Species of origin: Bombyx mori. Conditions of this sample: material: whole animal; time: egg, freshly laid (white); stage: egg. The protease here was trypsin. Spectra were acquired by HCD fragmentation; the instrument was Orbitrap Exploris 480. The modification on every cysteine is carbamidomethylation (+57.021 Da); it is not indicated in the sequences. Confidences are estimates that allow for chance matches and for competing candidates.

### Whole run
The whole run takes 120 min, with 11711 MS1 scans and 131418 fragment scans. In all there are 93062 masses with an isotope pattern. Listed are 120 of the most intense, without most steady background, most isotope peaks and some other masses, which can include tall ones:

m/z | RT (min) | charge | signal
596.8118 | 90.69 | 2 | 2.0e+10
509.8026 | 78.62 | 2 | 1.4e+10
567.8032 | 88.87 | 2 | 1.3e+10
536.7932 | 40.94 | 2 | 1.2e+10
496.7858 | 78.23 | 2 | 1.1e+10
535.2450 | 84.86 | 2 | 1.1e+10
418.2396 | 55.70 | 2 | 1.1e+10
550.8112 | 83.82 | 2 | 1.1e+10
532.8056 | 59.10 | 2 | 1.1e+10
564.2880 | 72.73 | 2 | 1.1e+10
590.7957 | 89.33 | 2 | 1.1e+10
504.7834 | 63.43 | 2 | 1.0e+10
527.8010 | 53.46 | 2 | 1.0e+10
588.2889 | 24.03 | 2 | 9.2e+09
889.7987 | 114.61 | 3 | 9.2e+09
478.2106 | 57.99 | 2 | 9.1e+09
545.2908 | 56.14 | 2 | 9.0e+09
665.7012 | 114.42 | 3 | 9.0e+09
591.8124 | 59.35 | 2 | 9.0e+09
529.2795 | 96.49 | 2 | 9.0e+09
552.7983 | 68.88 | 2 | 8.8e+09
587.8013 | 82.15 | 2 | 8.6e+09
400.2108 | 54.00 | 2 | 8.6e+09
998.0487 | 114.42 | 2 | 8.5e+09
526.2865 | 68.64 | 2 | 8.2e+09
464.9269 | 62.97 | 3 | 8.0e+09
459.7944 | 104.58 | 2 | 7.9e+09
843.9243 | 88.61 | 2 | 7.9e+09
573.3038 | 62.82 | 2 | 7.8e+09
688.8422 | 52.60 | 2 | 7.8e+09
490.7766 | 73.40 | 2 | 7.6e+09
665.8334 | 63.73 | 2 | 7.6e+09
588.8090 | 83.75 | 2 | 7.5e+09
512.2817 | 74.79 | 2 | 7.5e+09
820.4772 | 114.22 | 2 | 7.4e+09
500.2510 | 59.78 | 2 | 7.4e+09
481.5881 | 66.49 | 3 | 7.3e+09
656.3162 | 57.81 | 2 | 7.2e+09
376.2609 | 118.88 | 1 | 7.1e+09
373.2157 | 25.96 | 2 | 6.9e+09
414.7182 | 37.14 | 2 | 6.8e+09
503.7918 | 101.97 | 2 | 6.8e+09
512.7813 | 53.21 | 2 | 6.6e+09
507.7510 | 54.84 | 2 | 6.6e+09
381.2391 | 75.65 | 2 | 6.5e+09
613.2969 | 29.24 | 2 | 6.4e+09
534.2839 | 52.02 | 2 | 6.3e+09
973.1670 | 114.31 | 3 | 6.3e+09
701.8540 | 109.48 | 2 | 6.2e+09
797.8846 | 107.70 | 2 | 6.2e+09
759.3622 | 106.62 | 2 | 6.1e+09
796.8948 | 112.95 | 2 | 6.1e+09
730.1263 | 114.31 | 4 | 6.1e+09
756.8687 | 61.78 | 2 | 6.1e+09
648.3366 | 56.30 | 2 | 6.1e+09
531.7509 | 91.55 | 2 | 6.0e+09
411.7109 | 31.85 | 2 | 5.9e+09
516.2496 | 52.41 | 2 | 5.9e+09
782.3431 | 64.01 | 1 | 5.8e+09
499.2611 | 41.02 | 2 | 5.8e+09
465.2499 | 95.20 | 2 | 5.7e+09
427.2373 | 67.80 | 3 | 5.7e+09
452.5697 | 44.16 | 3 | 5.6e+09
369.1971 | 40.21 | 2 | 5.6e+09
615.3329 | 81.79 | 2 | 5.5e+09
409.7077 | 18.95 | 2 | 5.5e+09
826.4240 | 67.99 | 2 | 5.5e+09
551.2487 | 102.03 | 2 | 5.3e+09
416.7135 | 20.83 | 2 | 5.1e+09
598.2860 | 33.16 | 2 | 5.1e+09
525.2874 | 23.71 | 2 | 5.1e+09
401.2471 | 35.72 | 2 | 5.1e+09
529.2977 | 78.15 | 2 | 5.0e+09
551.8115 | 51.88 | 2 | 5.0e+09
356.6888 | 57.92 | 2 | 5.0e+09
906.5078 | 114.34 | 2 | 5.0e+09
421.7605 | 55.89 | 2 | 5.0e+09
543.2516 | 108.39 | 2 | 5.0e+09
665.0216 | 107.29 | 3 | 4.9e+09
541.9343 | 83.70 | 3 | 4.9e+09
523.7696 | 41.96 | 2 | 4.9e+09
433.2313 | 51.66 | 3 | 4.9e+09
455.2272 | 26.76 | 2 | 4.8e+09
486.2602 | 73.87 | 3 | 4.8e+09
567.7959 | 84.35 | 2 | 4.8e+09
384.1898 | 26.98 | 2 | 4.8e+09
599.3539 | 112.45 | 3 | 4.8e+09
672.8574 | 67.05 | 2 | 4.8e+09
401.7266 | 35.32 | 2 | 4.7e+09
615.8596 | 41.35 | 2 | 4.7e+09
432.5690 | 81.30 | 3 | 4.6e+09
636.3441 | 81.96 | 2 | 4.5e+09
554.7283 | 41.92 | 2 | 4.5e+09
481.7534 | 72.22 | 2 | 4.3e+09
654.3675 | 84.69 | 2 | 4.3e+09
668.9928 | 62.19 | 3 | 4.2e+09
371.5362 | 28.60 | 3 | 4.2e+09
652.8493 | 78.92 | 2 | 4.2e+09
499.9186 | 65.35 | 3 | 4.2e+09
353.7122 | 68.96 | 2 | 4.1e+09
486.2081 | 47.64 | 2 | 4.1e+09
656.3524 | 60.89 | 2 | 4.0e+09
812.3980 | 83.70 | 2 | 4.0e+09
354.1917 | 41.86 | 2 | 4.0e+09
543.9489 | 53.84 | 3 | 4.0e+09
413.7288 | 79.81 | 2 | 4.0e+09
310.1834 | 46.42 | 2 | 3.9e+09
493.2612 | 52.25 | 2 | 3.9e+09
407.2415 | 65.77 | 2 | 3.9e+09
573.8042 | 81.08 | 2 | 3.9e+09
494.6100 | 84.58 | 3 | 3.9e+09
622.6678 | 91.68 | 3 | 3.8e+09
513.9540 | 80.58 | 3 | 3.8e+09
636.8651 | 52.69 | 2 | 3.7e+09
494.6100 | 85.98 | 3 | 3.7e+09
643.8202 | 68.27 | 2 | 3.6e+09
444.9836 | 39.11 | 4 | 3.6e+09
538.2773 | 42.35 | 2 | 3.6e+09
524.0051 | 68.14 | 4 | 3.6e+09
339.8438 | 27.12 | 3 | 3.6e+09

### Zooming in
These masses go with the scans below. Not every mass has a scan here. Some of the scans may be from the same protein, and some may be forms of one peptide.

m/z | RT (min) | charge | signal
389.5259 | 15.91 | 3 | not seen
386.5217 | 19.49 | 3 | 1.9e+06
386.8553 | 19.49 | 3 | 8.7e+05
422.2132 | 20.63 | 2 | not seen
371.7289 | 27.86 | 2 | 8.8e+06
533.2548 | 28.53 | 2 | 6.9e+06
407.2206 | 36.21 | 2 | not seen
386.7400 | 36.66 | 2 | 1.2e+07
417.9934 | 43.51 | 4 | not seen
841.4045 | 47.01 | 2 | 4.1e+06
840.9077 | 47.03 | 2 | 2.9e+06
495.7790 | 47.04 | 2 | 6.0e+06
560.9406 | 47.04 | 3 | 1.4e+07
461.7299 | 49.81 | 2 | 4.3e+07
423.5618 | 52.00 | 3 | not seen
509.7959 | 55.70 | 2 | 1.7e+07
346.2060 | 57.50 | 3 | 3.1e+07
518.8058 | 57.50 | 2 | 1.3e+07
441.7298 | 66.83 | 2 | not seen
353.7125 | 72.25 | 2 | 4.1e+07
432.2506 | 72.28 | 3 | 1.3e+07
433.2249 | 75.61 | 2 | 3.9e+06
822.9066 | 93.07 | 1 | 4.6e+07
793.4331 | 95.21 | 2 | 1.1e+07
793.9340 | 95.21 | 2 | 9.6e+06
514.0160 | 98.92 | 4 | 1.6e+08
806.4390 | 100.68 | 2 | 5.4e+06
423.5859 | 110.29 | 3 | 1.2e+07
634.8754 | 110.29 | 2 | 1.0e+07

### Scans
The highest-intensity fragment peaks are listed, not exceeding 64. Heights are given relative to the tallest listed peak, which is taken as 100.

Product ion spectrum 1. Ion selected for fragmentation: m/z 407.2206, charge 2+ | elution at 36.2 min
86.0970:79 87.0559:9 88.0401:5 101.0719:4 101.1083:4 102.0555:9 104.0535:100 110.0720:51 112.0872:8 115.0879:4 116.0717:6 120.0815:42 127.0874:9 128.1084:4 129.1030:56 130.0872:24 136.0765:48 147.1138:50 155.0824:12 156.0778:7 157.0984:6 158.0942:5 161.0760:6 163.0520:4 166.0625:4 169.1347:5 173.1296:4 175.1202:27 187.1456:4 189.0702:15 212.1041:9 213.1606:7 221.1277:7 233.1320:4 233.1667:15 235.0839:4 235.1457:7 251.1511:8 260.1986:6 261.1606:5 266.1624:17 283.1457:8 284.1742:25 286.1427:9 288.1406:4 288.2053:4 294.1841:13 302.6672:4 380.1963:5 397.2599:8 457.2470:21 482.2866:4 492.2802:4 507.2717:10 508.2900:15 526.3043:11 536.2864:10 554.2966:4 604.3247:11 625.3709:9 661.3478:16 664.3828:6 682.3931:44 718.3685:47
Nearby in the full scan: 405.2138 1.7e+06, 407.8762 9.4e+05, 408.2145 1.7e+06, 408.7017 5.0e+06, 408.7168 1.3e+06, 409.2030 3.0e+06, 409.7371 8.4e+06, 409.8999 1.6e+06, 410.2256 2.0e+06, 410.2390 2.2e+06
Leading candidate: MGVELHK
Estimated probability: 99%
Source protein: Succinate--CoA ligase [ADP/GDP-forming] subunit alpha, mitochondrial (101739881, A0A8R2HNR7)
Assignments:
- 147.1138: y1
- 284.1742: y2
- 397.2599: y3
- 526.3043: y4
- 625.3709: y5
- 682.3931: y6
- 189.0702: b2
- 288.1406: b3
- 129.1030: y1-H2O
- 130.0872: y1-NH3
- 266.1624: y2-H2O
- 508.2900: y4-H2O
- 664.3828: y6-H2O
- 161.0760: a2
- 157.0984: int(GV)
- 251.1511: int(LH)
- 286.1427: int(GVE)
- 380.1963: int(ELH)
- 86.0970: imm(L/I)
- 101.1083: imm(K)
- 102.0555: imm(E)
- 104.0535: imm(M)
- 110.0720: imm(H)

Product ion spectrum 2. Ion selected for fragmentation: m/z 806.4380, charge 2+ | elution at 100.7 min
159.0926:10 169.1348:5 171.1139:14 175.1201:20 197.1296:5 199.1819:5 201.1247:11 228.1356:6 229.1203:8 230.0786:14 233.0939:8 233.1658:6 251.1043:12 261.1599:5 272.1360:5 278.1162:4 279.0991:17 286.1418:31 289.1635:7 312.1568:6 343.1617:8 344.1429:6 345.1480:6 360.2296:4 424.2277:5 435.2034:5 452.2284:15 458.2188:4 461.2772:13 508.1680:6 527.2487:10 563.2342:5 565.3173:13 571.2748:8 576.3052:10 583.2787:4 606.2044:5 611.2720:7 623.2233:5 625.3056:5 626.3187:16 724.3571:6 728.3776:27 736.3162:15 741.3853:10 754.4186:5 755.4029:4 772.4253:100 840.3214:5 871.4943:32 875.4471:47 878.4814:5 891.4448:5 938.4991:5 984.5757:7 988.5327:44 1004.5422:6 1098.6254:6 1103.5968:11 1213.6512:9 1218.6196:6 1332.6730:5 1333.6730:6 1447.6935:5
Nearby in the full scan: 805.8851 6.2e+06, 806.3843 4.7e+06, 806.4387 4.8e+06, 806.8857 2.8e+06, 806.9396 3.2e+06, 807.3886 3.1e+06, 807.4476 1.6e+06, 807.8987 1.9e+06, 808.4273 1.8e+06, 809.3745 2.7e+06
Leading candidate: AVDLDNLVPVDTNVK
Estimated probability: 99%
Source protein: Protein unc-13 homolog 4B (A0A8R2C9B8)
Assignments:
- 360.2296: y3
- 461.2772: y4
- 576.3052: y5
- 772.4253: y7
- 871.4943: y8
- 984.5757: y9
- 1098.6254: y10
- 1213.6512: y11
- 171.1139: b2
- 286.1418: b3
- 741.3853: b7
- 754.4186: y7-H2O
- 755.4029: y7-NH3
- 611.2720: b6-NH3
- 724.3571: b7-NH3
- 312.1568: int(PVD)
- 343.1617: int(LDN)
- 527.2487: int(PVDTN)
- 626.3187: int(PVDTNV)

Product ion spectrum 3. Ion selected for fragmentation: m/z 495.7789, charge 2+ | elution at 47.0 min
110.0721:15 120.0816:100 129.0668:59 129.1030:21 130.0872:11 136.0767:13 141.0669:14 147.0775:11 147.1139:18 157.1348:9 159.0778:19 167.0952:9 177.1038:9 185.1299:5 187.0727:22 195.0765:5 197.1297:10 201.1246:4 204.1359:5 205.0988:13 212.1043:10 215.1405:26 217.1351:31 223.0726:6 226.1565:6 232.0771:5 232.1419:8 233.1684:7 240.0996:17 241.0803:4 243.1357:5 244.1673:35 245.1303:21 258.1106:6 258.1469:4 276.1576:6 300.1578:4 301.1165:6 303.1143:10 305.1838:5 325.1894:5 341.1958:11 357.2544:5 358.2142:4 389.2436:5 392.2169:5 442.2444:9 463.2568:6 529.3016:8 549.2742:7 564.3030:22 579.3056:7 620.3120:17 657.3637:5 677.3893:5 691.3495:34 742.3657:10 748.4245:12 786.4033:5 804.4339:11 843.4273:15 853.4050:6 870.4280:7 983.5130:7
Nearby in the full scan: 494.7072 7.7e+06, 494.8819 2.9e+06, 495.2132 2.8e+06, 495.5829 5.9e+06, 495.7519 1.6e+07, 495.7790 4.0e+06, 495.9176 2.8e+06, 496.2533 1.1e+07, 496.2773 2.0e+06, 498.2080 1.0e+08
Leading candidate: EIAITASTGK
Estimated probability: 90%
Source protein: Protein unc-13 homolog 4B (A0A8R2C9B8)
Assignments:
- 147.1139: y1
- 204.1359: y2
- 305.1838: y3
- 392.2169: y4
- 463.2568: y5
- 564.3030: y6
- 677.3893: y7
- 748.4245: y8
- 243.1357: b2
- 129.1030: y1-H2O
- 130.0872: y1-NH3
- 215.1405: a2
Probable second peptide in the scan: GEIAACIEK/2 at m/z 495.75, with b2 187.0727, y2 276.1576, b3 300.1578, y3 389.2436, y4 549.2742, y5 620.3120, y6 691.3495, y7 804.4339

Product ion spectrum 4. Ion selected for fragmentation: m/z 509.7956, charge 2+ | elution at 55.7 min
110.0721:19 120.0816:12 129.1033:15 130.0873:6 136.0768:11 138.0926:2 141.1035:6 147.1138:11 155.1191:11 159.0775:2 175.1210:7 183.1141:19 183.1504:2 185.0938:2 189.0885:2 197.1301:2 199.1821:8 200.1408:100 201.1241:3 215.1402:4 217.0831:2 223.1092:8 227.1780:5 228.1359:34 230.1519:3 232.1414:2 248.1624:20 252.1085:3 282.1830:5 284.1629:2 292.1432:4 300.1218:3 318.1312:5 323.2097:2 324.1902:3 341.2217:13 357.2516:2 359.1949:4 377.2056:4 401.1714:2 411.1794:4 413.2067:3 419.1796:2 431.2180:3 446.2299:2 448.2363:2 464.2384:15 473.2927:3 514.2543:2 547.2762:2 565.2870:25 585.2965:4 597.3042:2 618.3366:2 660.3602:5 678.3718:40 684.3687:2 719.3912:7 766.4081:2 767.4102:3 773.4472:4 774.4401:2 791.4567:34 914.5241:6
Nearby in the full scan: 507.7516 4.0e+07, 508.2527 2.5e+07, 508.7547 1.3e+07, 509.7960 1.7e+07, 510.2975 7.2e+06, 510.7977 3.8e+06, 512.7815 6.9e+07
Leading candidate: NLILTSETK
Estimated probability: 99%
Source protein: Succinate--CoA ligase [ADP/GDP-forming] subunit alpha, mitochondrial (101739881, A0A8R2HNR7)
Assignments:
- 147.1138: y1
- 248.1624: y2
- 377.2056: y3
- 464.2384: y4
- 565.2870: y5
- 678.3718: y6
- 791.4567: y7
- 228.1359: b2
- 341.2217: b3
- 129.1033: y1-H2O
- 130.0873: y1-NH3
- 230.1519: y2-H2O
- 359.1949: y3-H2O
- 446.2299: y4-H2O
- 547.2762: y5-H2O
- 660.3602: y6-H2O
- 773.4472: y7-H2O
- 323.2097: b3-H2O
- 324.1902: b3-NH3
- 200.1408: a2
- 189.0885: int(TS)
- 197.1301: int(LT-H2O)
- 199.1821: int(LI-CO)
- 215.1402: int(LT)
- 217.0831: int(SE)
- 227.1780: int(LI)
- 300.1218: int(TSE-H2O)
- 318.1312: int(TSE)
- 419.1796: int(TSET)
- 431.2180: int(LTSE)

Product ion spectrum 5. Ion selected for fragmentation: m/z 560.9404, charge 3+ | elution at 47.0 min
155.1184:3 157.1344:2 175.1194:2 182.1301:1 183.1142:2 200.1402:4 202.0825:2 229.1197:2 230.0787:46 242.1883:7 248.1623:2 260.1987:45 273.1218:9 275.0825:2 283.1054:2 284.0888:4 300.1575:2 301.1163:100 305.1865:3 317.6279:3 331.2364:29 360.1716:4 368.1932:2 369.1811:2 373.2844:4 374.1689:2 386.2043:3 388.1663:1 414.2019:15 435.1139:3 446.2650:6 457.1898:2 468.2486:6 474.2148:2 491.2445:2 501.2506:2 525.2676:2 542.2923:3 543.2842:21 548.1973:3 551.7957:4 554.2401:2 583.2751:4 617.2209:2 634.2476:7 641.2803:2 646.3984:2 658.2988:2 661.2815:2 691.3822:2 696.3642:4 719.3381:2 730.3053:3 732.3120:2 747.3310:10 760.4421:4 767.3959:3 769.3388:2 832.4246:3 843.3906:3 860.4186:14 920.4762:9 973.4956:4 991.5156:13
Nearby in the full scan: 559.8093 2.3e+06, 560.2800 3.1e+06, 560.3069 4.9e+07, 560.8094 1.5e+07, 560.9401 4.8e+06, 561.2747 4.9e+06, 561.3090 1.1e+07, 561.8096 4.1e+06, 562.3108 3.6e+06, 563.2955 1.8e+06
Leading candidate: QGTFHSQQALDYGTK
Estimated probability: 90%
Source protein: Succinate--CoA ligase [ADP/GDP-forming] subunit alpha, mitochondrial (101739881, A0A8R2HNR7)
Assignments:
- 248.1623: y2
- 305.1865: y3
- 468.2486: y4
- 583.2751: y5
- 696.3642: y6
- 767.3959: y7
- 658.2988: b6
- 554.2401: b5-NH3
- 641.2803: b6-NH3
- 769.3388: b7-NH3
Probable second peptide in the scan: KACNCLLLK/2 at m/z 560.31, with b2 200.1402, y2 260.1987, b3 360.1716, y3 373.2844, b4 474.2148, b5 634.2476, y5 646.3984, b6 747.3310, y6 760.4421, b7 860.4186, y7 920.4762, y8 991.5156

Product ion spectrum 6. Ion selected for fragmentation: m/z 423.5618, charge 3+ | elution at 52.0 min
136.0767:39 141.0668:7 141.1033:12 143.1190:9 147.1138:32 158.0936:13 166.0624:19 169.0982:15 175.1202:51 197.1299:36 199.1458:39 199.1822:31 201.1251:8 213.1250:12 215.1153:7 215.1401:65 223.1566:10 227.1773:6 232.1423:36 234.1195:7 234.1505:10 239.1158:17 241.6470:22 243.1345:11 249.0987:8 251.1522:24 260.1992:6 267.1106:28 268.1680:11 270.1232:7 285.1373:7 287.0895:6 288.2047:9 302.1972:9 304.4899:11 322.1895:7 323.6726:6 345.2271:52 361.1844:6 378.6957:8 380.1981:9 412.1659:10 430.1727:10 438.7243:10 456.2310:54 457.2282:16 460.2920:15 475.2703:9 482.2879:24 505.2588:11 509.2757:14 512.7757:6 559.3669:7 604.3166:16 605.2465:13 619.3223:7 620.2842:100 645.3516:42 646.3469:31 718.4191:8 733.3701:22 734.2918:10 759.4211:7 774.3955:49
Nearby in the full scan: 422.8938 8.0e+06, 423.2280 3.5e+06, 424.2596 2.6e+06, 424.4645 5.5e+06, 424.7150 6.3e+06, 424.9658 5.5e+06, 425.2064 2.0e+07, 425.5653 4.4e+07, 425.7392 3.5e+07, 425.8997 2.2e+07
Leading candidate: ELIHEYHLGR via the M+2 peak
Estimated probability: 99%
Source protein: Protein unc-13 homolog 4B (A0A8R2C9B8)
Assignments:
- 175.1202: y1
- 232.1423: y2
- 345.2271: y3
- 482.2879: y4
- 241.6470: y4++
- 645.3516: y5
- 774.3955: y6
- 456.2310: y7++
- 304.4899: y7+++
- 512.7757: y8++
- 243.1345: b2
- 158.0936: y1-NH3
- 215.1153: y2-NH3
- 378.6957: y6-H2O++
- 475.2703: b4-H2O
- 604.3166: b5-H2O
- 215.1401: a2
- 199.1822: int(LI-CO)
- 223.1566: int(IH-CO)
- 227.1773: int(LI)
- 239.1158: int(HE-CO)
- 249.0987: int(HE-H2O)
- 251.1522: int(IH)
- 267.1106: int(HE)
- 380.1981: int(IHE)
- 412.1659: int(HEY-H2O)
- 430.1727: int(HEY)
- 136.0767: imm(Y)

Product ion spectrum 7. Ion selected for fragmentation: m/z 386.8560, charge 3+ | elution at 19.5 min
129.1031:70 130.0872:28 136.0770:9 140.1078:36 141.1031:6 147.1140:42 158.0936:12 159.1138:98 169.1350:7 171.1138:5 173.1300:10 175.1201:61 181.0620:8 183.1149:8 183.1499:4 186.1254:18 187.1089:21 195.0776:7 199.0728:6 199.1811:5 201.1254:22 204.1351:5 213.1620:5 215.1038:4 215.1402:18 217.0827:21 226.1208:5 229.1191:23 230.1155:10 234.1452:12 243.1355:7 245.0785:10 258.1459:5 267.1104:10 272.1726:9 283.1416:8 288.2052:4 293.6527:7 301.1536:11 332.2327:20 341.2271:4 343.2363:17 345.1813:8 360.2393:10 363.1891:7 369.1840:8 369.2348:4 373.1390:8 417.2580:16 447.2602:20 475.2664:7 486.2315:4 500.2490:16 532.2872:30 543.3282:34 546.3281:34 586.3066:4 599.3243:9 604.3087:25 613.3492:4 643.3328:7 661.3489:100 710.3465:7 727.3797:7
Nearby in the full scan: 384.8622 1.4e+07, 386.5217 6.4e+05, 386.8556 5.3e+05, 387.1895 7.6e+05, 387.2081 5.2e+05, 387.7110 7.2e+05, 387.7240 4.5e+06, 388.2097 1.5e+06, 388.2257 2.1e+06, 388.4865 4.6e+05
Leading candidate: SVDEQVHESK via the M+1 peak
Estimated probability: 99%
Source protein: Protein unc-13 homolog 4B (A0A8R2C9B8)
Assignments:
- 147.1140: y1
- 234.1452: y2
- 363.1891: y3
- 500.2490: y4
- 599.3243: y5
- 727.3797: y6
- 486.2315: y8++
- 187.1089: b2
- 129.1031: y1-H2O
- 130.0872: y1-NH3
- 345.1813: y3-H2O
- 710.3465: y6-NH3
- 159.1138: a2
- 373.1390: int(DEQ)

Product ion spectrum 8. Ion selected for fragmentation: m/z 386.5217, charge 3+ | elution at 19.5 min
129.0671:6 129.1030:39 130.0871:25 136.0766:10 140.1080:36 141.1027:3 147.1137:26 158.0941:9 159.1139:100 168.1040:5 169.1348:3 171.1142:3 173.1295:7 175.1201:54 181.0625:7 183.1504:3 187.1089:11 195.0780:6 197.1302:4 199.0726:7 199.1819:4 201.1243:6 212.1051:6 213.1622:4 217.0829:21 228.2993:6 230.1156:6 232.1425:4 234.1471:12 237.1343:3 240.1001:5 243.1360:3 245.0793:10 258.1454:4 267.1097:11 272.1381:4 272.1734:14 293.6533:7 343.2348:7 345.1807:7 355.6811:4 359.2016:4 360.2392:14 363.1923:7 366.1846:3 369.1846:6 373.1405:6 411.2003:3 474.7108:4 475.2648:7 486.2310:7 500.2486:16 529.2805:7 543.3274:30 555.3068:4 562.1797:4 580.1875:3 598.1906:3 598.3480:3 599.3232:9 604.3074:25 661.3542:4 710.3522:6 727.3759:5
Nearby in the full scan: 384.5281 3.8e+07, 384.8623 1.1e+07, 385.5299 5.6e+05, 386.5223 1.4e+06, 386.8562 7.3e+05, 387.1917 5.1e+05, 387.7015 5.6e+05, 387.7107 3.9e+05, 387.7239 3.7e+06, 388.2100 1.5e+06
Leading candidate: SVDEQVHESK
Estimated probability: 99%
Source protein: Protein unc-13 homolog 4B (A0A8R2C9B8)
Assignments:
- 147.1137: y1
- 234.1471: y2
- 363.1923: y3
- 500.2486: y4
- 599.3232: y5
- 727.3759: y6
- 486.2310: y8++
- 187.1089: b2
- 129.1030: y1-H2O
- 130.0871: y1-NH3
- 345.1807: y3-H2O
- 710.3522: y6-NH3
- 355.6811: y6-NH3++
- 159.1139: a2
- 373.1405: int(DEQ)

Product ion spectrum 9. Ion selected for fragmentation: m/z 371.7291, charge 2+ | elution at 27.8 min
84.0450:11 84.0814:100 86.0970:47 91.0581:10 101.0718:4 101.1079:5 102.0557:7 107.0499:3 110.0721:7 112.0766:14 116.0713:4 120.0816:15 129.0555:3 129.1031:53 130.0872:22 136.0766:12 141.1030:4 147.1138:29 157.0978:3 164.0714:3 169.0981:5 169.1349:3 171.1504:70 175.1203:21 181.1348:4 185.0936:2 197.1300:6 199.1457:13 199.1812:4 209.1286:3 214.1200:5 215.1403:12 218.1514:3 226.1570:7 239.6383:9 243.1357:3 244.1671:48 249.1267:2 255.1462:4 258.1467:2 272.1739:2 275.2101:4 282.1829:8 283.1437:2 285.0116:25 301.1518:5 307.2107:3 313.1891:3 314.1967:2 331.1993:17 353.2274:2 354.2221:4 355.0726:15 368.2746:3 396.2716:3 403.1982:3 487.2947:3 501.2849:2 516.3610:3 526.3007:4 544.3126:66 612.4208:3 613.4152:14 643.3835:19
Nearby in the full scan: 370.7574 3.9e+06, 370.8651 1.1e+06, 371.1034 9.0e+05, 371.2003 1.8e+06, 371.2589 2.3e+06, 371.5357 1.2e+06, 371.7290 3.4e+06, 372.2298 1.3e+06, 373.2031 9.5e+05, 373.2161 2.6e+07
Leading candidate: VVGGVSPK
Estimated probability: 99%
Source protein: Succinate--CoA ligase [ADP/GDP-forming] subunit alpha, mitochondrial (101739881, A0A8R2HNR7)
Assignments:
- 147.1138: y1
- 244.1671: y2
- 331.1993: y3
- 487.2947: y5
- 544.3126: y6
- 643.3835: y7
- 199.1457: b2
- 313.1891: b4
- 129.1031: y1-H2O
- 130.0872: y1-NH3
- 226.1570: y2-H2O
- 526.3007: y6-H2O
- 181.1348: b2-H2O
- 171.1504: a2
- 214.1200: int(VGG)
- 301.1518: int(GGVS)
- 84.0814: imm(K-NH3)
- 101.1079: imm(K)

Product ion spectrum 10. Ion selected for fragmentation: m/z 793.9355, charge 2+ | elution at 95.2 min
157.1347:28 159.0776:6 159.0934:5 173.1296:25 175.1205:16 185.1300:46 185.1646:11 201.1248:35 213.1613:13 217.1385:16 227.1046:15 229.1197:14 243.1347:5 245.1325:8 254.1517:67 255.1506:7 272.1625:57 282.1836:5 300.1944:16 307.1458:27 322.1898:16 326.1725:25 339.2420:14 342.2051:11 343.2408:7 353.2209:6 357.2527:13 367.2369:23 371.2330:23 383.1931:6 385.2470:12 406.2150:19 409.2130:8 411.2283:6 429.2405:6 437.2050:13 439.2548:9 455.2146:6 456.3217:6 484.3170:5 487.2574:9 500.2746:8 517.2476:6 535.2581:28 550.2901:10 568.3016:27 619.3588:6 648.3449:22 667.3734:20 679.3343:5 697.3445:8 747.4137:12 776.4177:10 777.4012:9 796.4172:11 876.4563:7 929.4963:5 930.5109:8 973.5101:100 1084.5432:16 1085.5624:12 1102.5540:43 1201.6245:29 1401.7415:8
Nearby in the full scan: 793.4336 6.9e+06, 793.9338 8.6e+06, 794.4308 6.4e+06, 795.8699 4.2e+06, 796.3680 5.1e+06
Leading candidate: IASLVEPEVIEVCK via the M+1 peak
Estimated probability: 99%
Source protein: Protein unc-13 homolog 4B (A0A8R2C9B8)
Assignments:
- 307.1458: y2
- 406.2150: y3
- 535.2581: y4
- 648.3449: y5
- 747.4137: y6
- 876.4563: y7
- 973.5101: y8
- 487.2574: y8++
- 1102.5540: y9
- 1201.6245: y10
- 1401.7415: y12
- 185.1300: b2
- 272.1625: b3
- 385.2470: b4
- 484.3170: b5
- 517.2476: y4-H2O
- 1084.5432: y9-H2O
- 254.1517: b3-H2O
- 367.2369: b4-H2O
- 157.1347: a2
- 357.2527: a4
- 456.3217: a5
- 159.0776: int(AS)
- 173.1296: int(SL-CO)
- 185.1646: int(LV-CO)
- 201.1248: int(SL)
- 213.1613: int(LV)
- 227.1046: int(EP)
- 229.1197: int(VE)
- 243.1347: int(IE)
- 282.1836: int(SLV-H2O)
- 300.1944: int(SLV)
- 326.1725: int(VEP)
- 342.2051: int(LVE)
- 371.2330: int(ASLV)
- 429.2405: int(SLVE)
- 455.2146: int(VEPE)
- 568.3016: int(PEVIE)
- 667.3734: int(PEVIEV)

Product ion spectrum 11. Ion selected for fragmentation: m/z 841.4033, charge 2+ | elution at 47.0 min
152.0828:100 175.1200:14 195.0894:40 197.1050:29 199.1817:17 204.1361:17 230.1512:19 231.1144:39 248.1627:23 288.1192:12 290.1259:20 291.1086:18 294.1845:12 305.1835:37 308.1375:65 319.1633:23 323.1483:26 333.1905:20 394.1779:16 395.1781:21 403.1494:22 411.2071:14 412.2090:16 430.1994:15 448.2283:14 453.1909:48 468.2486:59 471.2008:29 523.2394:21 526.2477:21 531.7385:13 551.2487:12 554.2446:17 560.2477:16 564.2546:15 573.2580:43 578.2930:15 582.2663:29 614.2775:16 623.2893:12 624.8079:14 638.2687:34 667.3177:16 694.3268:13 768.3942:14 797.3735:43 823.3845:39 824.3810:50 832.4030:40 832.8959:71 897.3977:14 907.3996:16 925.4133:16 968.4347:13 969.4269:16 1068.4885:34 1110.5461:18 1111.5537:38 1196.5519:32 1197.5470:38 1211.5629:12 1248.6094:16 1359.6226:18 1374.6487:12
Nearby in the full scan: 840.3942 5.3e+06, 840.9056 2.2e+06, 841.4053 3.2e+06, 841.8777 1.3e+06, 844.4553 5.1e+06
Leading candidate: QGTFHSQ(+0.98)QALDYGTK
Estimated probability: 40%
Other possibilities: QGTFHSQQ(+0.98)ALDYGTK [25%]
Localization is not certain.
Source protein: Succinate--CoA ligase [ADP/GDP-forming] subunit alpha, mitochondrial (101739881, A0A8R2HNR7), if the peptide is right
Assignments for the first candidate:
- 248.1627: y2
- 305.1835: y3
- 468.2486: y4
- 448.2283: y8++
- 1111.5537: y10
- 1248.6094: y11
- 624.8079: y11++
- 394.1779: b7++
- 230.1512: y2-H2O
- 554.2446: b5-NH3
- 897.3977: b8-H2O
- 968.4347: b9-H2O
- 969.4269: b9-NH3
- 1196.5519: b11-H2O
- 1197.5470: b11-NH3
- 1359.6226: b12-H2O
- 832.4030: prec-H2O++
- 832.8959: prec-NH3++

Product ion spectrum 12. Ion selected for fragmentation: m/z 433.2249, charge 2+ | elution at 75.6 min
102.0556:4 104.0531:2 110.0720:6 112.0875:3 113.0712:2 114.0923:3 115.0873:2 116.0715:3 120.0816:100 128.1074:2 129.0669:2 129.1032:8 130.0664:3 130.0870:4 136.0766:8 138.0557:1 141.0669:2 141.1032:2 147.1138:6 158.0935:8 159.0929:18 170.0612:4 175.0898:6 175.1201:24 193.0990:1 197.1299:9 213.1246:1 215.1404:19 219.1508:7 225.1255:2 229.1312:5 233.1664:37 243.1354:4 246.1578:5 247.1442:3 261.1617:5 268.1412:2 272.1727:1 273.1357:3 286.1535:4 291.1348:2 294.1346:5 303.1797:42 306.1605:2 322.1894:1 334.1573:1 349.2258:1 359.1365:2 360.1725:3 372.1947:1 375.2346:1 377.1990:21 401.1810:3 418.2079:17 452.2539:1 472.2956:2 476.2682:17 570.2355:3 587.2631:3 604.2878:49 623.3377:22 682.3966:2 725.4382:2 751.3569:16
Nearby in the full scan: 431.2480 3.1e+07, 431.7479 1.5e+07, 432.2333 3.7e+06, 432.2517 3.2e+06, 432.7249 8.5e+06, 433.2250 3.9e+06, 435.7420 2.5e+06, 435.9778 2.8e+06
Leading candidate: LFWDGAR via the M+1 peak
Estimated probability: 99%
Source protein: Protein unc-13 homolog 4B (A0A8R2C9B8)
Assignments:
- 175.1201: y1
- 246.1578: y2
- 303.1797: y3
- 418.2079: y4
- 604.2878: y5
- 751.3569: y6
- 261.1617: b2
- 158.0935: y1-NH3
- 229.1312: y2-NH3
- 286.1535: y3-NH3
- 401.1810: y4-NH3
- 587.2631: y5-NH3
- 294.1346: y5-NH3++
- 233.1664: a2
- 129.0669: int(GA)
- 306.1605: int(FW-CO)
- 334.1573: int(FW)
- 359.1365: int(WDG)
- 112.0875: imm(R-NH3)
- 120.0816: imm(F)
- 159.0929: imm(W)

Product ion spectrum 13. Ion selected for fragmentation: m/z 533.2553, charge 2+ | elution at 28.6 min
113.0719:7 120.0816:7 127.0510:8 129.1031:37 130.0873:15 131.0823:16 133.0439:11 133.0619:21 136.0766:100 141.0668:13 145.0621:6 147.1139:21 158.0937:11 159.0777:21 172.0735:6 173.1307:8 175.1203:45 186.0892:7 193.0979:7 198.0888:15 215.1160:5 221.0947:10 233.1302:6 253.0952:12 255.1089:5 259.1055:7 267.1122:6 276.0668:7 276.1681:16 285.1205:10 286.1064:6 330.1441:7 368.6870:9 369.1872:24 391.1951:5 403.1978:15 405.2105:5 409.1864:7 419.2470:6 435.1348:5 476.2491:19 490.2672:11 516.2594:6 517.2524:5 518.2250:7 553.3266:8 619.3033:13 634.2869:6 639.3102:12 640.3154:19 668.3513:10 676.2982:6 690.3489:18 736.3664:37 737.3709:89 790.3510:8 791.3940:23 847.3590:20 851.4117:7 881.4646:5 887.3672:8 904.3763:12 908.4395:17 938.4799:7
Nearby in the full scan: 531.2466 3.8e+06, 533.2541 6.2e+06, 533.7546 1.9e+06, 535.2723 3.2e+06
Leading candidate: ASGNPYAETR
Estimated probability: 99%
Source protein: Succinate--CoA ligase [ADP/GDP-forming] subunit alpha, mitochondrial (101739881, A0A8R2HNR7)
Assignments:
- 175.1203: y1
- 276.1681: y2
- 405.2105: y3
- 476.2491: y4
- 639.3102: y5
- 736.3664: y6
- 368.6870: y6++
- 159.0777: b2
- 330.1441: b4
- 790.3510: b8
- 158.0937: y1-NH3
- 141.0668: b2-H2O
- 198.0888: b3-H2O
- 409.1864: b5-H2O
- 131.0823: a2
- 259.1055: int(SGN)
- 136.0766: imm(Y)

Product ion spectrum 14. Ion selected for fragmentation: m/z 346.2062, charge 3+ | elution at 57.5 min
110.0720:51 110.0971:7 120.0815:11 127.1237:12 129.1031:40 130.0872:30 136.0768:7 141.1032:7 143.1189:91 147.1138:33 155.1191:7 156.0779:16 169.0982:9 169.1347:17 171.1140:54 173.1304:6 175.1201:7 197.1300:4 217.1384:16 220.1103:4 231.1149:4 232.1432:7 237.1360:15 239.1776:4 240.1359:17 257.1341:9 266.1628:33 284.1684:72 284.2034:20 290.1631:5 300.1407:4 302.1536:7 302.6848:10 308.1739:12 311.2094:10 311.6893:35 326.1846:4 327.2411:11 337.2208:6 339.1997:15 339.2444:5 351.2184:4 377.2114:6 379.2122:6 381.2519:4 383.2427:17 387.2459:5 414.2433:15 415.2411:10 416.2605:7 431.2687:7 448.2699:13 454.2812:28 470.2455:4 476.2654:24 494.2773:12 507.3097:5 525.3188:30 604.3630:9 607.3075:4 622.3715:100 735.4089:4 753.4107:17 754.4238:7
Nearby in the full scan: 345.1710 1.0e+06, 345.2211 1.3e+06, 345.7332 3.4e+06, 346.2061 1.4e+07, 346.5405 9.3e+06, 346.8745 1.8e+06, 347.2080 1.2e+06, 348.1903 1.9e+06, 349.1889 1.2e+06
Leading candidate: IGIMPAAVHK
Estimated probability: 99%
Source protein: Succinate--CoA ligase [ADP/GDP-forming] subunit alpha, mitochondrial (101739881, A0A8R2HNR7)
Assignments:
- 147.1138: y1
- 383.2427: y3
- 454.2812: y4
- 525.3188: y5
- 622.3715: y6
- 311.6893: y6++
- 753.4107: y7
- 377.2114: y7++
- 171.1140: b2
- 415.2411: b4
- 129.1031: y1-H2O
- 130.0872: y1-NH3
- 266.1628: y2-H2O
- 143.1189: a2
- 387.2459: a4
- 141.1032: int(PA-CO)
- 169.0982: int(PA)
- 237.1360: int(VH)
- 240.1359: int(PAA)
- 300.1407: int(MPA)
- 302.1536: int(GIM)
- 308.1739: int(AVH)
- 379.2122: int(AAVH)
- 476.2654: int(PAAVH)
- 110.0720: imm(H)

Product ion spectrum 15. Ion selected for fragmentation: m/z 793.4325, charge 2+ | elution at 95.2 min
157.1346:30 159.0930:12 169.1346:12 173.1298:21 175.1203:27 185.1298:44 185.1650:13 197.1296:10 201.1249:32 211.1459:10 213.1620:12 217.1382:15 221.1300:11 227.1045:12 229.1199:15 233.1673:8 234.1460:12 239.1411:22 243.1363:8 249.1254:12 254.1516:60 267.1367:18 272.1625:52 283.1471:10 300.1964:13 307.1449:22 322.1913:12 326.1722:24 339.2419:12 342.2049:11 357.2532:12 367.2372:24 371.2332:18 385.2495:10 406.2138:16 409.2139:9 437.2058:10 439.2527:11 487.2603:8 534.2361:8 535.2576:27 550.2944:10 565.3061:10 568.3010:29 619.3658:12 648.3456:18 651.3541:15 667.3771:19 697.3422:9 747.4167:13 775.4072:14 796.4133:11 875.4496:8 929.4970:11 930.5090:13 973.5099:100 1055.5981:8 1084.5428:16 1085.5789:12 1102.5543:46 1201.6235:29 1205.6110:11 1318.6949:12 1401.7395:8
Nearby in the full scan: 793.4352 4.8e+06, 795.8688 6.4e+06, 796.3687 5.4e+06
Leading candidate: IASLVEPEVIEVCK
Estimated probability: 99%
Source protein: Protein unc-13 homolog 4B (A0A8R2C9B8)
Assignments:
- 307.1449: y2
- 406.2138: y3
- 535.2576: y4
- 648.3456: y5
- 747.4167: y6
- 973.5099: y8
- 487.2603: y8++
- 1102.5543: y9
- 1201.6235: y10
- 1401.7395: y12
- 185.1298: b2
- 272.1625: b3
- 385.2495: b4
- 1084.5428: y9-H2O
- 254.1516: b3-H2O
- 367.2372: b4-H2O
- 157.1346: a2
- 357.2532: a4
- 173.1298: int(SL-CO)
- 185.1650: int(LV-CO)
- 201.1249: int(SL)
- 213.1620: int(LV)
- 227.1045: int(EP)
- 229.1199: int(VE)
- 243.1363: int(IE)
- 300.1964: int(SLV)
- 326.1722: int(VEP)
- 342.2049: int(LVE)
- 371.2332: int(ASLV)
- 568.3010: int(PEVIE)

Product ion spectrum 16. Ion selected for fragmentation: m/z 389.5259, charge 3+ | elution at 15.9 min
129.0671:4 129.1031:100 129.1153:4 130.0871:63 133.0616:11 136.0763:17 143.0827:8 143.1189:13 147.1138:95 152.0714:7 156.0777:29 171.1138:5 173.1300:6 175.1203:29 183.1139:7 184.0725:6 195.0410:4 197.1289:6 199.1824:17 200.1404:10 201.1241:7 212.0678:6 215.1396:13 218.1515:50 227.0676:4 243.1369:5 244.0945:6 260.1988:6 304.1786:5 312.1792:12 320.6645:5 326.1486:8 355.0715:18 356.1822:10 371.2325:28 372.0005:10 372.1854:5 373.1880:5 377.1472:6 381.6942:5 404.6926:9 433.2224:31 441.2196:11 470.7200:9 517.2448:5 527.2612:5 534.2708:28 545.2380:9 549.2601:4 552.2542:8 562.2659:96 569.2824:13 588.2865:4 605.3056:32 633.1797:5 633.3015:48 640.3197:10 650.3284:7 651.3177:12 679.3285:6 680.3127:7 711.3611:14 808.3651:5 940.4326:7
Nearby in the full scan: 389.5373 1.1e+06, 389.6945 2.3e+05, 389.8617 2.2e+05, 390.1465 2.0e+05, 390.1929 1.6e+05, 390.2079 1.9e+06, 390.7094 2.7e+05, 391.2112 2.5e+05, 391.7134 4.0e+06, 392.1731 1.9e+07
Leading candidate: NNQVAAQEHR
Estimated probability: 90%
Source protein: Protein unc-13 homolog 4B (A0A8R2C9B8)
Assignments:
- 175.1203: y1
- 312.1792: y2
- 441.2196: y3
- 569.2824: y4
- 640.3197: y5
- 320.6645: y5++
- 711.3611: y6
- 356.1822: y6++
- 527.2612: b5
- 552.2542: y4-NH3
- 212.0678: b2-NH3
- 129.1153: imm(R)

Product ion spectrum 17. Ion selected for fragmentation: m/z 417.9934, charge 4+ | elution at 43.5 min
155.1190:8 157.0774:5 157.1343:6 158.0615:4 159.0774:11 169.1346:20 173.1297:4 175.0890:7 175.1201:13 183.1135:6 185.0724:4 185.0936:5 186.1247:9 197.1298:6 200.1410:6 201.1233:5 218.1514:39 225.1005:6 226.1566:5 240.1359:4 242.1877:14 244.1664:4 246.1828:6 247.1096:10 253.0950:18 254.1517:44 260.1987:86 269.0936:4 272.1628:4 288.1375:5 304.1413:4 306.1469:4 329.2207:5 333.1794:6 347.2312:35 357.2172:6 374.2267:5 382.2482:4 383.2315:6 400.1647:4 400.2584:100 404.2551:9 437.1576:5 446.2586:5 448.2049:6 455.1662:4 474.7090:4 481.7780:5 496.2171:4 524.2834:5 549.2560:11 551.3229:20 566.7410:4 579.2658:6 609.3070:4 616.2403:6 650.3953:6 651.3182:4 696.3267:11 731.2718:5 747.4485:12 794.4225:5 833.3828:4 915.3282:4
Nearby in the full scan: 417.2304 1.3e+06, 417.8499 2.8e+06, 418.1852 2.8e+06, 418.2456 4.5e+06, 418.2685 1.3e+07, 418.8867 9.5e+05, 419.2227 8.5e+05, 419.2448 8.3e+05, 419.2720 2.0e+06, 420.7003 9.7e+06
Leading candidate: KAGTEHLGKPVFGTVK
Estimated probability: 99%
Source protein: Succinate--CoA ligase [ADP/GDP-forming] subunit alpha, mitochondrial (101739881, A0A8R2HNR7)
Assignments:
- 246.1828: y2
- 347.2312: y3
- 404.2551: y4
- 551.3229: y5
- 650.3953: y6
- 747.4485: y7
- 374.2267: y7++
- 200.1410: b2
- 794.4225: b8
- 329.2207: y3-H2O
- 183.1135: b2-NH3
- 240.1359: b3-NH3

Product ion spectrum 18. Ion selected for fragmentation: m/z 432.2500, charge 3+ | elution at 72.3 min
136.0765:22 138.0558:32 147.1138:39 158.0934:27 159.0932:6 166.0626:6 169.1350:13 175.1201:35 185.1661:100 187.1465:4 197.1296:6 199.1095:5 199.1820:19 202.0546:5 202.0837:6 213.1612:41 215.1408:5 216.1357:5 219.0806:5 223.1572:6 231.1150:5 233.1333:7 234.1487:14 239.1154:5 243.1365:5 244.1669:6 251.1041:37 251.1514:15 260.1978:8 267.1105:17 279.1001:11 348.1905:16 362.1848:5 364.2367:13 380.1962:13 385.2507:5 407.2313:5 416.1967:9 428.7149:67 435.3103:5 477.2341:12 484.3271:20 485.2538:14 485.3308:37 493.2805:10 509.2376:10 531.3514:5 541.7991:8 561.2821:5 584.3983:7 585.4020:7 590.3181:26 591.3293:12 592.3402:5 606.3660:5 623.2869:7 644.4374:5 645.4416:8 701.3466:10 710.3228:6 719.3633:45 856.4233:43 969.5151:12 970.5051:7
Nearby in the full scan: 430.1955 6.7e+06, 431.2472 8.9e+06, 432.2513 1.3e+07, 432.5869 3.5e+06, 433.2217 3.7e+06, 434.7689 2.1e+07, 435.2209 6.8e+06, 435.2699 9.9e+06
Leading candidate: IVLLHELENSK
Estimated probability: 90%
Source protein: Protein unc-13 homolog 4B (A0A8R2C9B8)
Assignments:
- 147.1138: y1
- 234.1487: y2
- 348.1905: y3
- 477.2341: y4
- 590.3181: y5
- 719.3633: y6
- 856.4233: y7
- 428.7149: y7++
- 969.5151: y8
- 485.2538: y8++
- 541.7991: y9++
- 591.3293: y10++
- 213.1612: b2
- 216.1357: y2-H2O
- 701.3466: y6-H2O
- 185.1661: a2
- 202.0837: int(NS)
- 215.1408: int(EL-CO)
- 223.1572: int(LH-CO)
- 239.1154: int(HE-CO)
- 243.1365: int(EL)
- 251.1514: int(LH)
- 267.1105: int(HE)
- 362.1848: int(LHE-H2O)
- 364.2367: int(LLH)
- 380.1962: int(LHE)
- 493.2805: int(LLHE)
- 509.2376: int(HELE)

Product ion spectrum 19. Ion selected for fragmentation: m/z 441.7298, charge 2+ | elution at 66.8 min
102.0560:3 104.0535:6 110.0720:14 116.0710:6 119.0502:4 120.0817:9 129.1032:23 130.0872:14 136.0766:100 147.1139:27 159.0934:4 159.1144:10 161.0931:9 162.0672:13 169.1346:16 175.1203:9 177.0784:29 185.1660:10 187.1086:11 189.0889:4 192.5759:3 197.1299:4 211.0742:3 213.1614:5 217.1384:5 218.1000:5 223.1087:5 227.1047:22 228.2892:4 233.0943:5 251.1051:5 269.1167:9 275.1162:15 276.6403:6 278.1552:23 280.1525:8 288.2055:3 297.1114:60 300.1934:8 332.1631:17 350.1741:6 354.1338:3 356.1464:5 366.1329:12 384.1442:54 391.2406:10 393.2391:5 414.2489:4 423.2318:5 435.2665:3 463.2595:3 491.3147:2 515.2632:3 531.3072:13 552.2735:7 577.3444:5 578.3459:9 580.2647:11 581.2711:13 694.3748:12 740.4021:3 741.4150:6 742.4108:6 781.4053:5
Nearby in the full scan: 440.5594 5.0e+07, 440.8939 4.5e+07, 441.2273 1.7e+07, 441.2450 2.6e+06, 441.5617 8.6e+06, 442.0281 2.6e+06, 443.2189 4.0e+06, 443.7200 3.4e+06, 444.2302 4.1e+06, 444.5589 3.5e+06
Leading candidate: TSYGWLR
Estimated probability: 98%
Source protein: Protein unc-13 homolog 4B (A0A8R2C9B8)
Assignments:
- 175.1203: y1
- 288.2055: y2
- 531.3072: y4
- 694.3748: y5
- 781.4053: y6
- 189.0889: b2
- 161.0931: a2
- 136.0766: imm(Y)
- 159.0934: imm(W)

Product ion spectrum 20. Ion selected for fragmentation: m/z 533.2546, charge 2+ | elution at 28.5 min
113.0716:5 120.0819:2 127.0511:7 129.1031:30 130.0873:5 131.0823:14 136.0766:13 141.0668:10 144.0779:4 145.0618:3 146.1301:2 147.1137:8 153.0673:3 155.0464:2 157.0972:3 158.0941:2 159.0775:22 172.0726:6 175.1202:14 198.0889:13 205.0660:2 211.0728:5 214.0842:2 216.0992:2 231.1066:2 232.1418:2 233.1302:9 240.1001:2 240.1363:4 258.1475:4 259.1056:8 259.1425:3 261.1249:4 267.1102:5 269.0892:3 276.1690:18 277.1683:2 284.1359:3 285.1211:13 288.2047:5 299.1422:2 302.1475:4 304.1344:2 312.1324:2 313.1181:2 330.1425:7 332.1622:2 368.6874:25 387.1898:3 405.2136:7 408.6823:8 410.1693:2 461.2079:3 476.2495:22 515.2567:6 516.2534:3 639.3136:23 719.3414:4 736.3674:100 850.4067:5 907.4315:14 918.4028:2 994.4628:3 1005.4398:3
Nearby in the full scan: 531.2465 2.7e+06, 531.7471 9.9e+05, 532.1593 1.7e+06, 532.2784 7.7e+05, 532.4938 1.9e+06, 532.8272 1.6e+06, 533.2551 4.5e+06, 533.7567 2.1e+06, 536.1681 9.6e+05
The same precursor as scan 13 and at about the same time. Recurring here: that scan's b4, y1, y2, y3, y4, y5, y6 and y6++.
Leading candidate: ASGNPYAETR
Estimated probability: 99%
Source protein: Succinate--CoA ligase [ADP/GDP-forming] subunit alpha, mitochondrial (101739881, A0A8R2HNR7)
Assignments:
- 175.1202: y1
- 276.1690: y2
- 405.2136: y3
- 476.2495: y4
- 639.3136: y5
- 736.3674: y6
- 368.6874: y6++
- 850.4067: y7
- 907.4315: y8
- 994.4628: y9
- 159.0775: b2
- 216.0992: b3
- 330.1425: b4
- 158.0941: y1-NH3
- 259.1425: y2-NH3
- 719.3414: y6-NH3
- 141.0668: b2-H2O
- 198.0889: b3-H2O
- 312.1324: b4-H2O
- 313.1181: b4-NH3
- 410.1693: b5-NH3
- 131.0823: a2
- 302.1475: a4
- 127.0511: int(SG-H2O)
- 144.0779: int(GN-CO)
- 145.0618: int(SG)
- 172.0726: int(GN)
- 233.1302: int(PY-CO)
- 259.1056: int(SGN)
- 261.1249: int(PY)
- 332.1622: int(PYA)
- 461.2079: int(PYAE)
- 136.0766: imm(Y)

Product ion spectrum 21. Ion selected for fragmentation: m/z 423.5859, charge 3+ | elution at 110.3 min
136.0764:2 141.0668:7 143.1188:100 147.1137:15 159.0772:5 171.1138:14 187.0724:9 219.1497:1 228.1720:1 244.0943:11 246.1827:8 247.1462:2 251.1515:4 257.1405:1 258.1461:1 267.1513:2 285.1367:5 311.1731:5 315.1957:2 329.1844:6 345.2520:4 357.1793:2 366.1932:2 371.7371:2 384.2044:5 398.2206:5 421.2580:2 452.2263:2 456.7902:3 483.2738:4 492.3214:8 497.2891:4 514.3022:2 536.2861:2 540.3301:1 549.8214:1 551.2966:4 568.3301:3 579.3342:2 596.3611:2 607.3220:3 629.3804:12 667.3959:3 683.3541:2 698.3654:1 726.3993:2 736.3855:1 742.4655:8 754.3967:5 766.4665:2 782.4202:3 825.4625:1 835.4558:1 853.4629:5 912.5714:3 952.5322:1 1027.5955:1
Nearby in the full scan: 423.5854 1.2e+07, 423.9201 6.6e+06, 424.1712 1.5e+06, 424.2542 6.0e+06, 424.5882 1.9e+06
Leading candidate: GIADGLLHFVVK
Estimated probability: 99%
Source protein: Protein unc-13 homolog 4B (A0A8R2C9B8)
Assignments:
- 147.1137: y1
- 246.1827: y2
- 345.2520: y3
- 492.3214: y4
- 629.3804: y5
- 315.1957: y5++
- 742.4655: y6
- 371.7371: y6++
- 912.5714: y8
- 456.7902: y8++
- 1027.5955: y9
- 514.3022: y9++
- 549.8214: y10++
- 171.1138: b2
- 357.1793: b4
- 228.1720: y2-H2O
- 143.1188: a2
- 329.1844: a4
- 159.0772: int(AD-CO)
- 187.0724: int(AD)
- 219.1497: int(FV-CO)
- 244.0943: int(ADG)
- 247.1462: int(FV)
- 251.1515: int(LH)
- 257.1405: int(HF-CO)
- 285.1367: int(HF)
- 384.2044: int(HFV)
- 398.2206: int(LHF)
- 421.2580: int(GLLH)
- 483.2738: int(HFVV)
- 497.2891: int(LHFV)

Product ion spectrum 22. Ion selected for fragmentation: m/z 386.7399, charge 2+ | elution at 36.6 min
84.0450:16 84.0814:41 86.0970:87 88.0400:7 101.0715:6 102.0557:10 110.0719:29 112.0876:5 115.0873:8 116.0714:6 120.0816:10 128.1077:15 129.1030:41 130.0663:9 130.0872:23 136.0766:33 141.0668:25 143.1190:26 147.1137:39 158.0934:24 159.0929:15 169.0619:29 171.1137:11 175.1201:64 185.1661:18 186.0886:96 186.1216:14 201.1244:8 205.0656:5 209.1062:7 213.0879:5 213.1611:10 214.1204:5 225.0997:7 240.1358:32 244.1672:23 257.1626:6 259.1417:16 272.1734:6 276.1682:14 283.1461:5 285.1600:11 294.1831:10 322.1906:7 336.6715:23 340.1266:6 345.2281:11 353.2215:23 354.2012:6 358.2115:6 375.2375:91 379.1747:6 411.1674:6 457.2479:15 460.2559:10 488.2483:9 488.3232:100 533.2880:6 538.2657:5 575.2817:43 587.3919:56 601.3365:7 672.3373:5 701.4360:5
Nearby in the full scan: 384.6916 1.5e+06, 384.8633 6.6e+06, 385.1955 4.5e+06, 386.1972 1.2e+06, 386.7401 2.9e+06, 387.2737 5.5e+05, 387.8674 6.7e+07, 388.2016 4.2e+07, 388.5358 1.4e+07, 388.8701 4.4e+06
Leading candidate: ANVIVTR
Estimated probability: 99%
Source protein: Succinate--CoA ligase [ADP/GDP-forming] subunit alpha, mitochondrial (101739881, A0A8R2HNR7)
Assignments:
- 175.1201: y1
- 276.1682: y2
- 375.2375: y3
- 488.3232: y4
- 587.3919: y5
- 701.4360: y6
- 186.0886: b2
- 285.1600: b3
- 259.1417: y2-NH3
- 358.2115: y3-NH3
- 169.0619: b2-NH3
- 158.0934: a2
- 257.1626: a3
- 185.1661: int(VI-CO)
- 201.1244: int(VT)
- 213.1611: int(VI)
- 214.1204: int(NV)
- 86.0970: imm(L/I)
- 112.0876: imm(R-NH3)

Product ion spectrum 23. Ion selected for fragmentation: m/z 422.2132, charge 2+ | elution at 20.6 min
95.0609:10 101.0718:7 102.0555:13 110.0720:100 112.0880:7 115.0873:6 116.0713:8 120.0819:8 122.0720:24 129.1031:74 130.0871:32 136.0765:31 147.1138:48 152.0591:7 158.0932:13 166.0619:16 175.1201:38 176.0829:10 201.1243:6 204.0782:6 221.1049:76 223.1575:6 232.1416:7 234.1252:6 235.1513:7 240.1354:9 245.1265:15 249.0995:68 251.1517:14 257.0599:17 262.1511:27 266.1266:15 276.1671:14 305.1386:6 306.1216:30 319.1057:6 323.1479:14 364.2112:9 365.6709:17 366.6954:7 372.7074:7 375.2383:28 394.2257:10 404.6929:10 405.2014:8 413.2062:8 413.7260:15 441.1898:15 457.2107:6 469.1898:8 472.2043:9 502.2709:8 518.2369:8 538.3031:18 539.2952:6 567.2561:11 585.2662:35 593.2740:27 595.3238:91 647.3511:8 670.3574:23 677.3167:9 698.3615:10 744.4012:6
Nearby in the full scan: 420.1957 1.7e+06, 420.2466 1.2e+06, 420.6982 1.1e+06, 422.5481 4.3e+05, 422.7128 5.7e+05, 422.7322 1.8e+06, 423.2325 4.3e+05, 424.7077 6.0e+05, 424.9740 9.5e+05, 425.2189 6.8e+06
Leading candidate: LHGMETR
Estimated probability: 98%
Source protein: Protein unc-13 homolog 4B (A0A8R2C9B8)
Assignments:
- 175.1201: y1
- 276.1671: y2
- 593.2740: y5
- 365.6709: y6++
- 251.1517: b2
- 158.0932: y1-NH3
- 518.2369: y4-H2O
- 223.1575: a2
- 413.2062: prec-H2O++
- 102.0555: imm(E)
- 110.0720: imm(H)
- 112.0880: imm(R-NH3)

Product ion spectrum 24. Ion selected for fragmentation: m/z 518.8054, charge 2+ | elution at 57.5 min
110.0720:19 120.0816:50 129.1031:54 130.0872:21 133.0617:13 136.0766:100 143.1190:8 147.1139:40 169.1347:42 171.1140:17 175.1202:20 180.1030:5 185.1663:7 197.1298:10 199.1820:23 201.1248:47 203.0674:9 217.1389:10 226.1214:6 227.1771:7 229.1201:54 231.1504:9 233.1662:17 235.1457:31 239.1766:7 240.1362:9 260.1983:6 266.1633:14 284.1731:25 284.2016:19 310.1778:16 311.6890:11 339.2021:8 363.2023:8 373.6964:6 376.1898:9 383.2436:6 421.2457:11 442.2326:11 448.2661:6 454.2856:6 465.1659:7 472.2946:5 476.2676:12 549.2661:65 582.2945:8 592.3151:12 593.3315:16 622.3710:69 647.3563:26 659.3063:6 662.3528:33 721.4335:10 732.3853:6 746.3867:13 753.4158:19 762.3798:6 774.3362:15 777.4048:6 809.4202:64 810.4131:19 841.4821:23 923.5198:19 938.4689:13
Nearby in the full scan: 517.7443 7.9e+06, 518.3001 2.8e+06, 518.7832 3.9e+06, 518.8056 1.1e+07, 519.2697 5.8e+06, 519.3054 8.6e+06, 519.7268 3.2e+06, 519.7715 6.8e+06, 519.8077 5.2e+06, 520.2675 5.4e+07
Same neutral mass as scan 14, in a different charge state and at about the same time. The peaks in common include that scan's b2, y1, y3, y4, y6, y6++ and y7.
Leading candidate: IGIMPAAVHK
Estimated probability: 99%
Source protein: Succinate--CoA ligase [ADP/GDP-forming] subunit alpha, mitochondrial (101739881, A0A8R2HNR7)
Assignments:
- 147.1139: y1
- 284.1731: y2
- 383.2436: y3
- 454.2856: y4
- 622.3710: y6
- 311.6890: y6++
- 753.4158: y7
- 923.5198: y9
- 171.1140: b2
- 284.2016: b3
- 129.1031: y1-H2O
- 130.0872: y1-NH3
- 266.1633: y2-H2O
- 143.1190: a2
- 240.1362: int(PAA)
- 476.2676: int(PAAVH)
- 110.0720: imm(H)

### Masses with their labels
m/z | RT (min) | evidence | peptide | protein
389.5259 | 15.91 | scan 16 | NNQVAAQEHR | Protein unc-13 homolog 4B (A0A8R2C9B8)
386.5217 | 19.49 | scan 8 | SVDEQVHESK | Protein unc-13 homolog 4B (A0A8R2C9B8)
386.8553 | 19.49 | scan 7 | SVDEQVHESK via the M+1 peak | Protein unc-13 homolog 4B (A0A8R2C9B8)
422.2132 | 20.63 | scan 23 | LHGMETR | Protein unc-13 homolog 4B (A0A8R2C9B8)
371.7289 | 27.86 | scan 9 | VVGGVSPK | Succinate--CoA ligase [ADP/GDP-forming] subunit alpha, mitochondrial (A0A8R2HNR7)
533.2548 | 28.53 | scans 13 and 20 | ASGNPYAETR | Succinate--CoA ligase [ADP/GDP-forming] subunit alpha, mitochondrial (A0A8R2HNR7)
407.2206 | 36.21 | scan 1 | MGVELHK | Succinate--CoA ligase [ADP/GDP-forming] subunit alpha, mitochondrial (A0A8R2HNR7)
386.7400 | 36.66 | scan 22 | ANVIVTR | Succinate--CoA ligase [ADP/GDP-forming] subunit alpha, mitochondrial (A0A8R2HNR7)
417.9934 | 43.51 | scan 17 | KAGTEHLGKPVFGTVK | Succinate--CoA ligase [ADP/GDP-forming] subunit alpha, mitochondrial (A0A8R2HNR7)
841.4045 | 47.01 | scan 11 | QGTFHSQ(+0.98)QALDYGTK (only a guess) | Succinate--CoA ligase [ADP/GDP-forming] subunit alpha, mitochondrial (A0A8R2HNR7), if the peptide is right
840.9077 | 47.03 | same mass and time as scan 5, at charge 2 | QGTFHSQQALDYGTK | Succinate--CoA ligase [ADP/GDP-forming] subunit alpha, mitochondrial (A0A8R2HNR7)
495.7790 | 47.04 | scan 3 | EIAITASTGK | Protein unc-13 homolog 4B (A0A8R2C9B8)
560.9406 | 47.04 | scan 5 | QGTFHSQQALDYGTK | Succinate--CoA ligase [ADP/GDP-forming] subunit alpha, mitochondrial (A0A8R2HNR7)
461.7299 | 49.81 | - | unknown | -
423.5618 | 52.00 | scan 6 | ELIHEYHLGR via the M+2 peak | Protein unc-13 homolog 4B (A0A8R2C9B8)
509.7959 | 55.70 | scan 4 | NLILTSETK | Succinate--CoA ligase [ADP/GDP-forming] subunit alpha, mitochondrial (A0A8R2HNR7)
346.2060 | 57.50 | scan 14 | IGIMPAAVHK | Succinate--CoA ligase [ADP/GDP-forming] subunit alpha, mitochondrial (A0A8R2HNR7)
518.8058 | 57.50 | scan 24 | IGIMPAAVHK | Succinate--CoA ligase [ADP/GDP-forming] subunit alpha, mitochondrial (A0A8R2HNR7)
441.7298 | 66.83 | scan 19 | TSYGWLR | Protein unc-13 homolog 4B (A0A8R2C9B8)
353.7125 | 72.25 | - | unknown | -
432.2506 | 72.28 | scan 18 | IVLLHELENSK | Protein unc-13 homolog 4B (A0A8R2C9B8)
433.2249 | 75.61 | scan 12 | LFWDGAR via the M+1 peak | Protein unc-13 homolog 4B (A0A8R2C9B8)
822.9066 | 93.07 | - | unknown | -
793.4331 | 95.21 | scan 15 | IASLVEPEVIEVCK | Protein unc-13 homolog 4B (A0A8R2C9B8)
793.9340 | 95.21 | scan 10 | IASLVEPEVIEVCK via the M+1 peak | Protein unc-13 homolog 4B (A0A8R2C9B8)
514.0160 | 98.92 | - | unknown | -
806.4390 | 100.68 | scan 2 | AVDLDNLVPVDTNVK | Protein unc-13 homolog 4B (A0A8R2C9B8)
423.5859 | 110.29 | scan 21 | GIADGLLHFVVK | Protein unc-13 homolog 4B (A0A8R2C9B8)
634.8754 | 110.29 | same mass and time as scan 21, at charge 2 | GIADGLLHFVVK | Protein unc-13 homolog 4B (A0A8R2C9B8)

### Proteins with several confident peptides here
- Scans 1, 4, 5, 9, 13, 14, 17, 20, 22 and 24: 8 peptides of Succinate--CoA ligase [ADP/GDP-forming] subunit alpha, mitochondrial (101739881, A0A8R2HNR7). These scans cover residues 23-32, 34-42, 52-90, 168-177, 309-315 and 320-326 of its 334 residues. Scan 11 may belong here too.
- Scans 2, 3, 6, 7, 8, 10, 12, 15, 16, 18, 19, 21 and 23: 11 peptides of Protein unc-13 homolog 4B (A0A8R2C9B8). These scans cover residues 19-28, 281-290, 340-349, 354-364, 441-447, 499-505, 592-605, 704-718, 1004-1020 and 1112-1123 of its 1205 residues.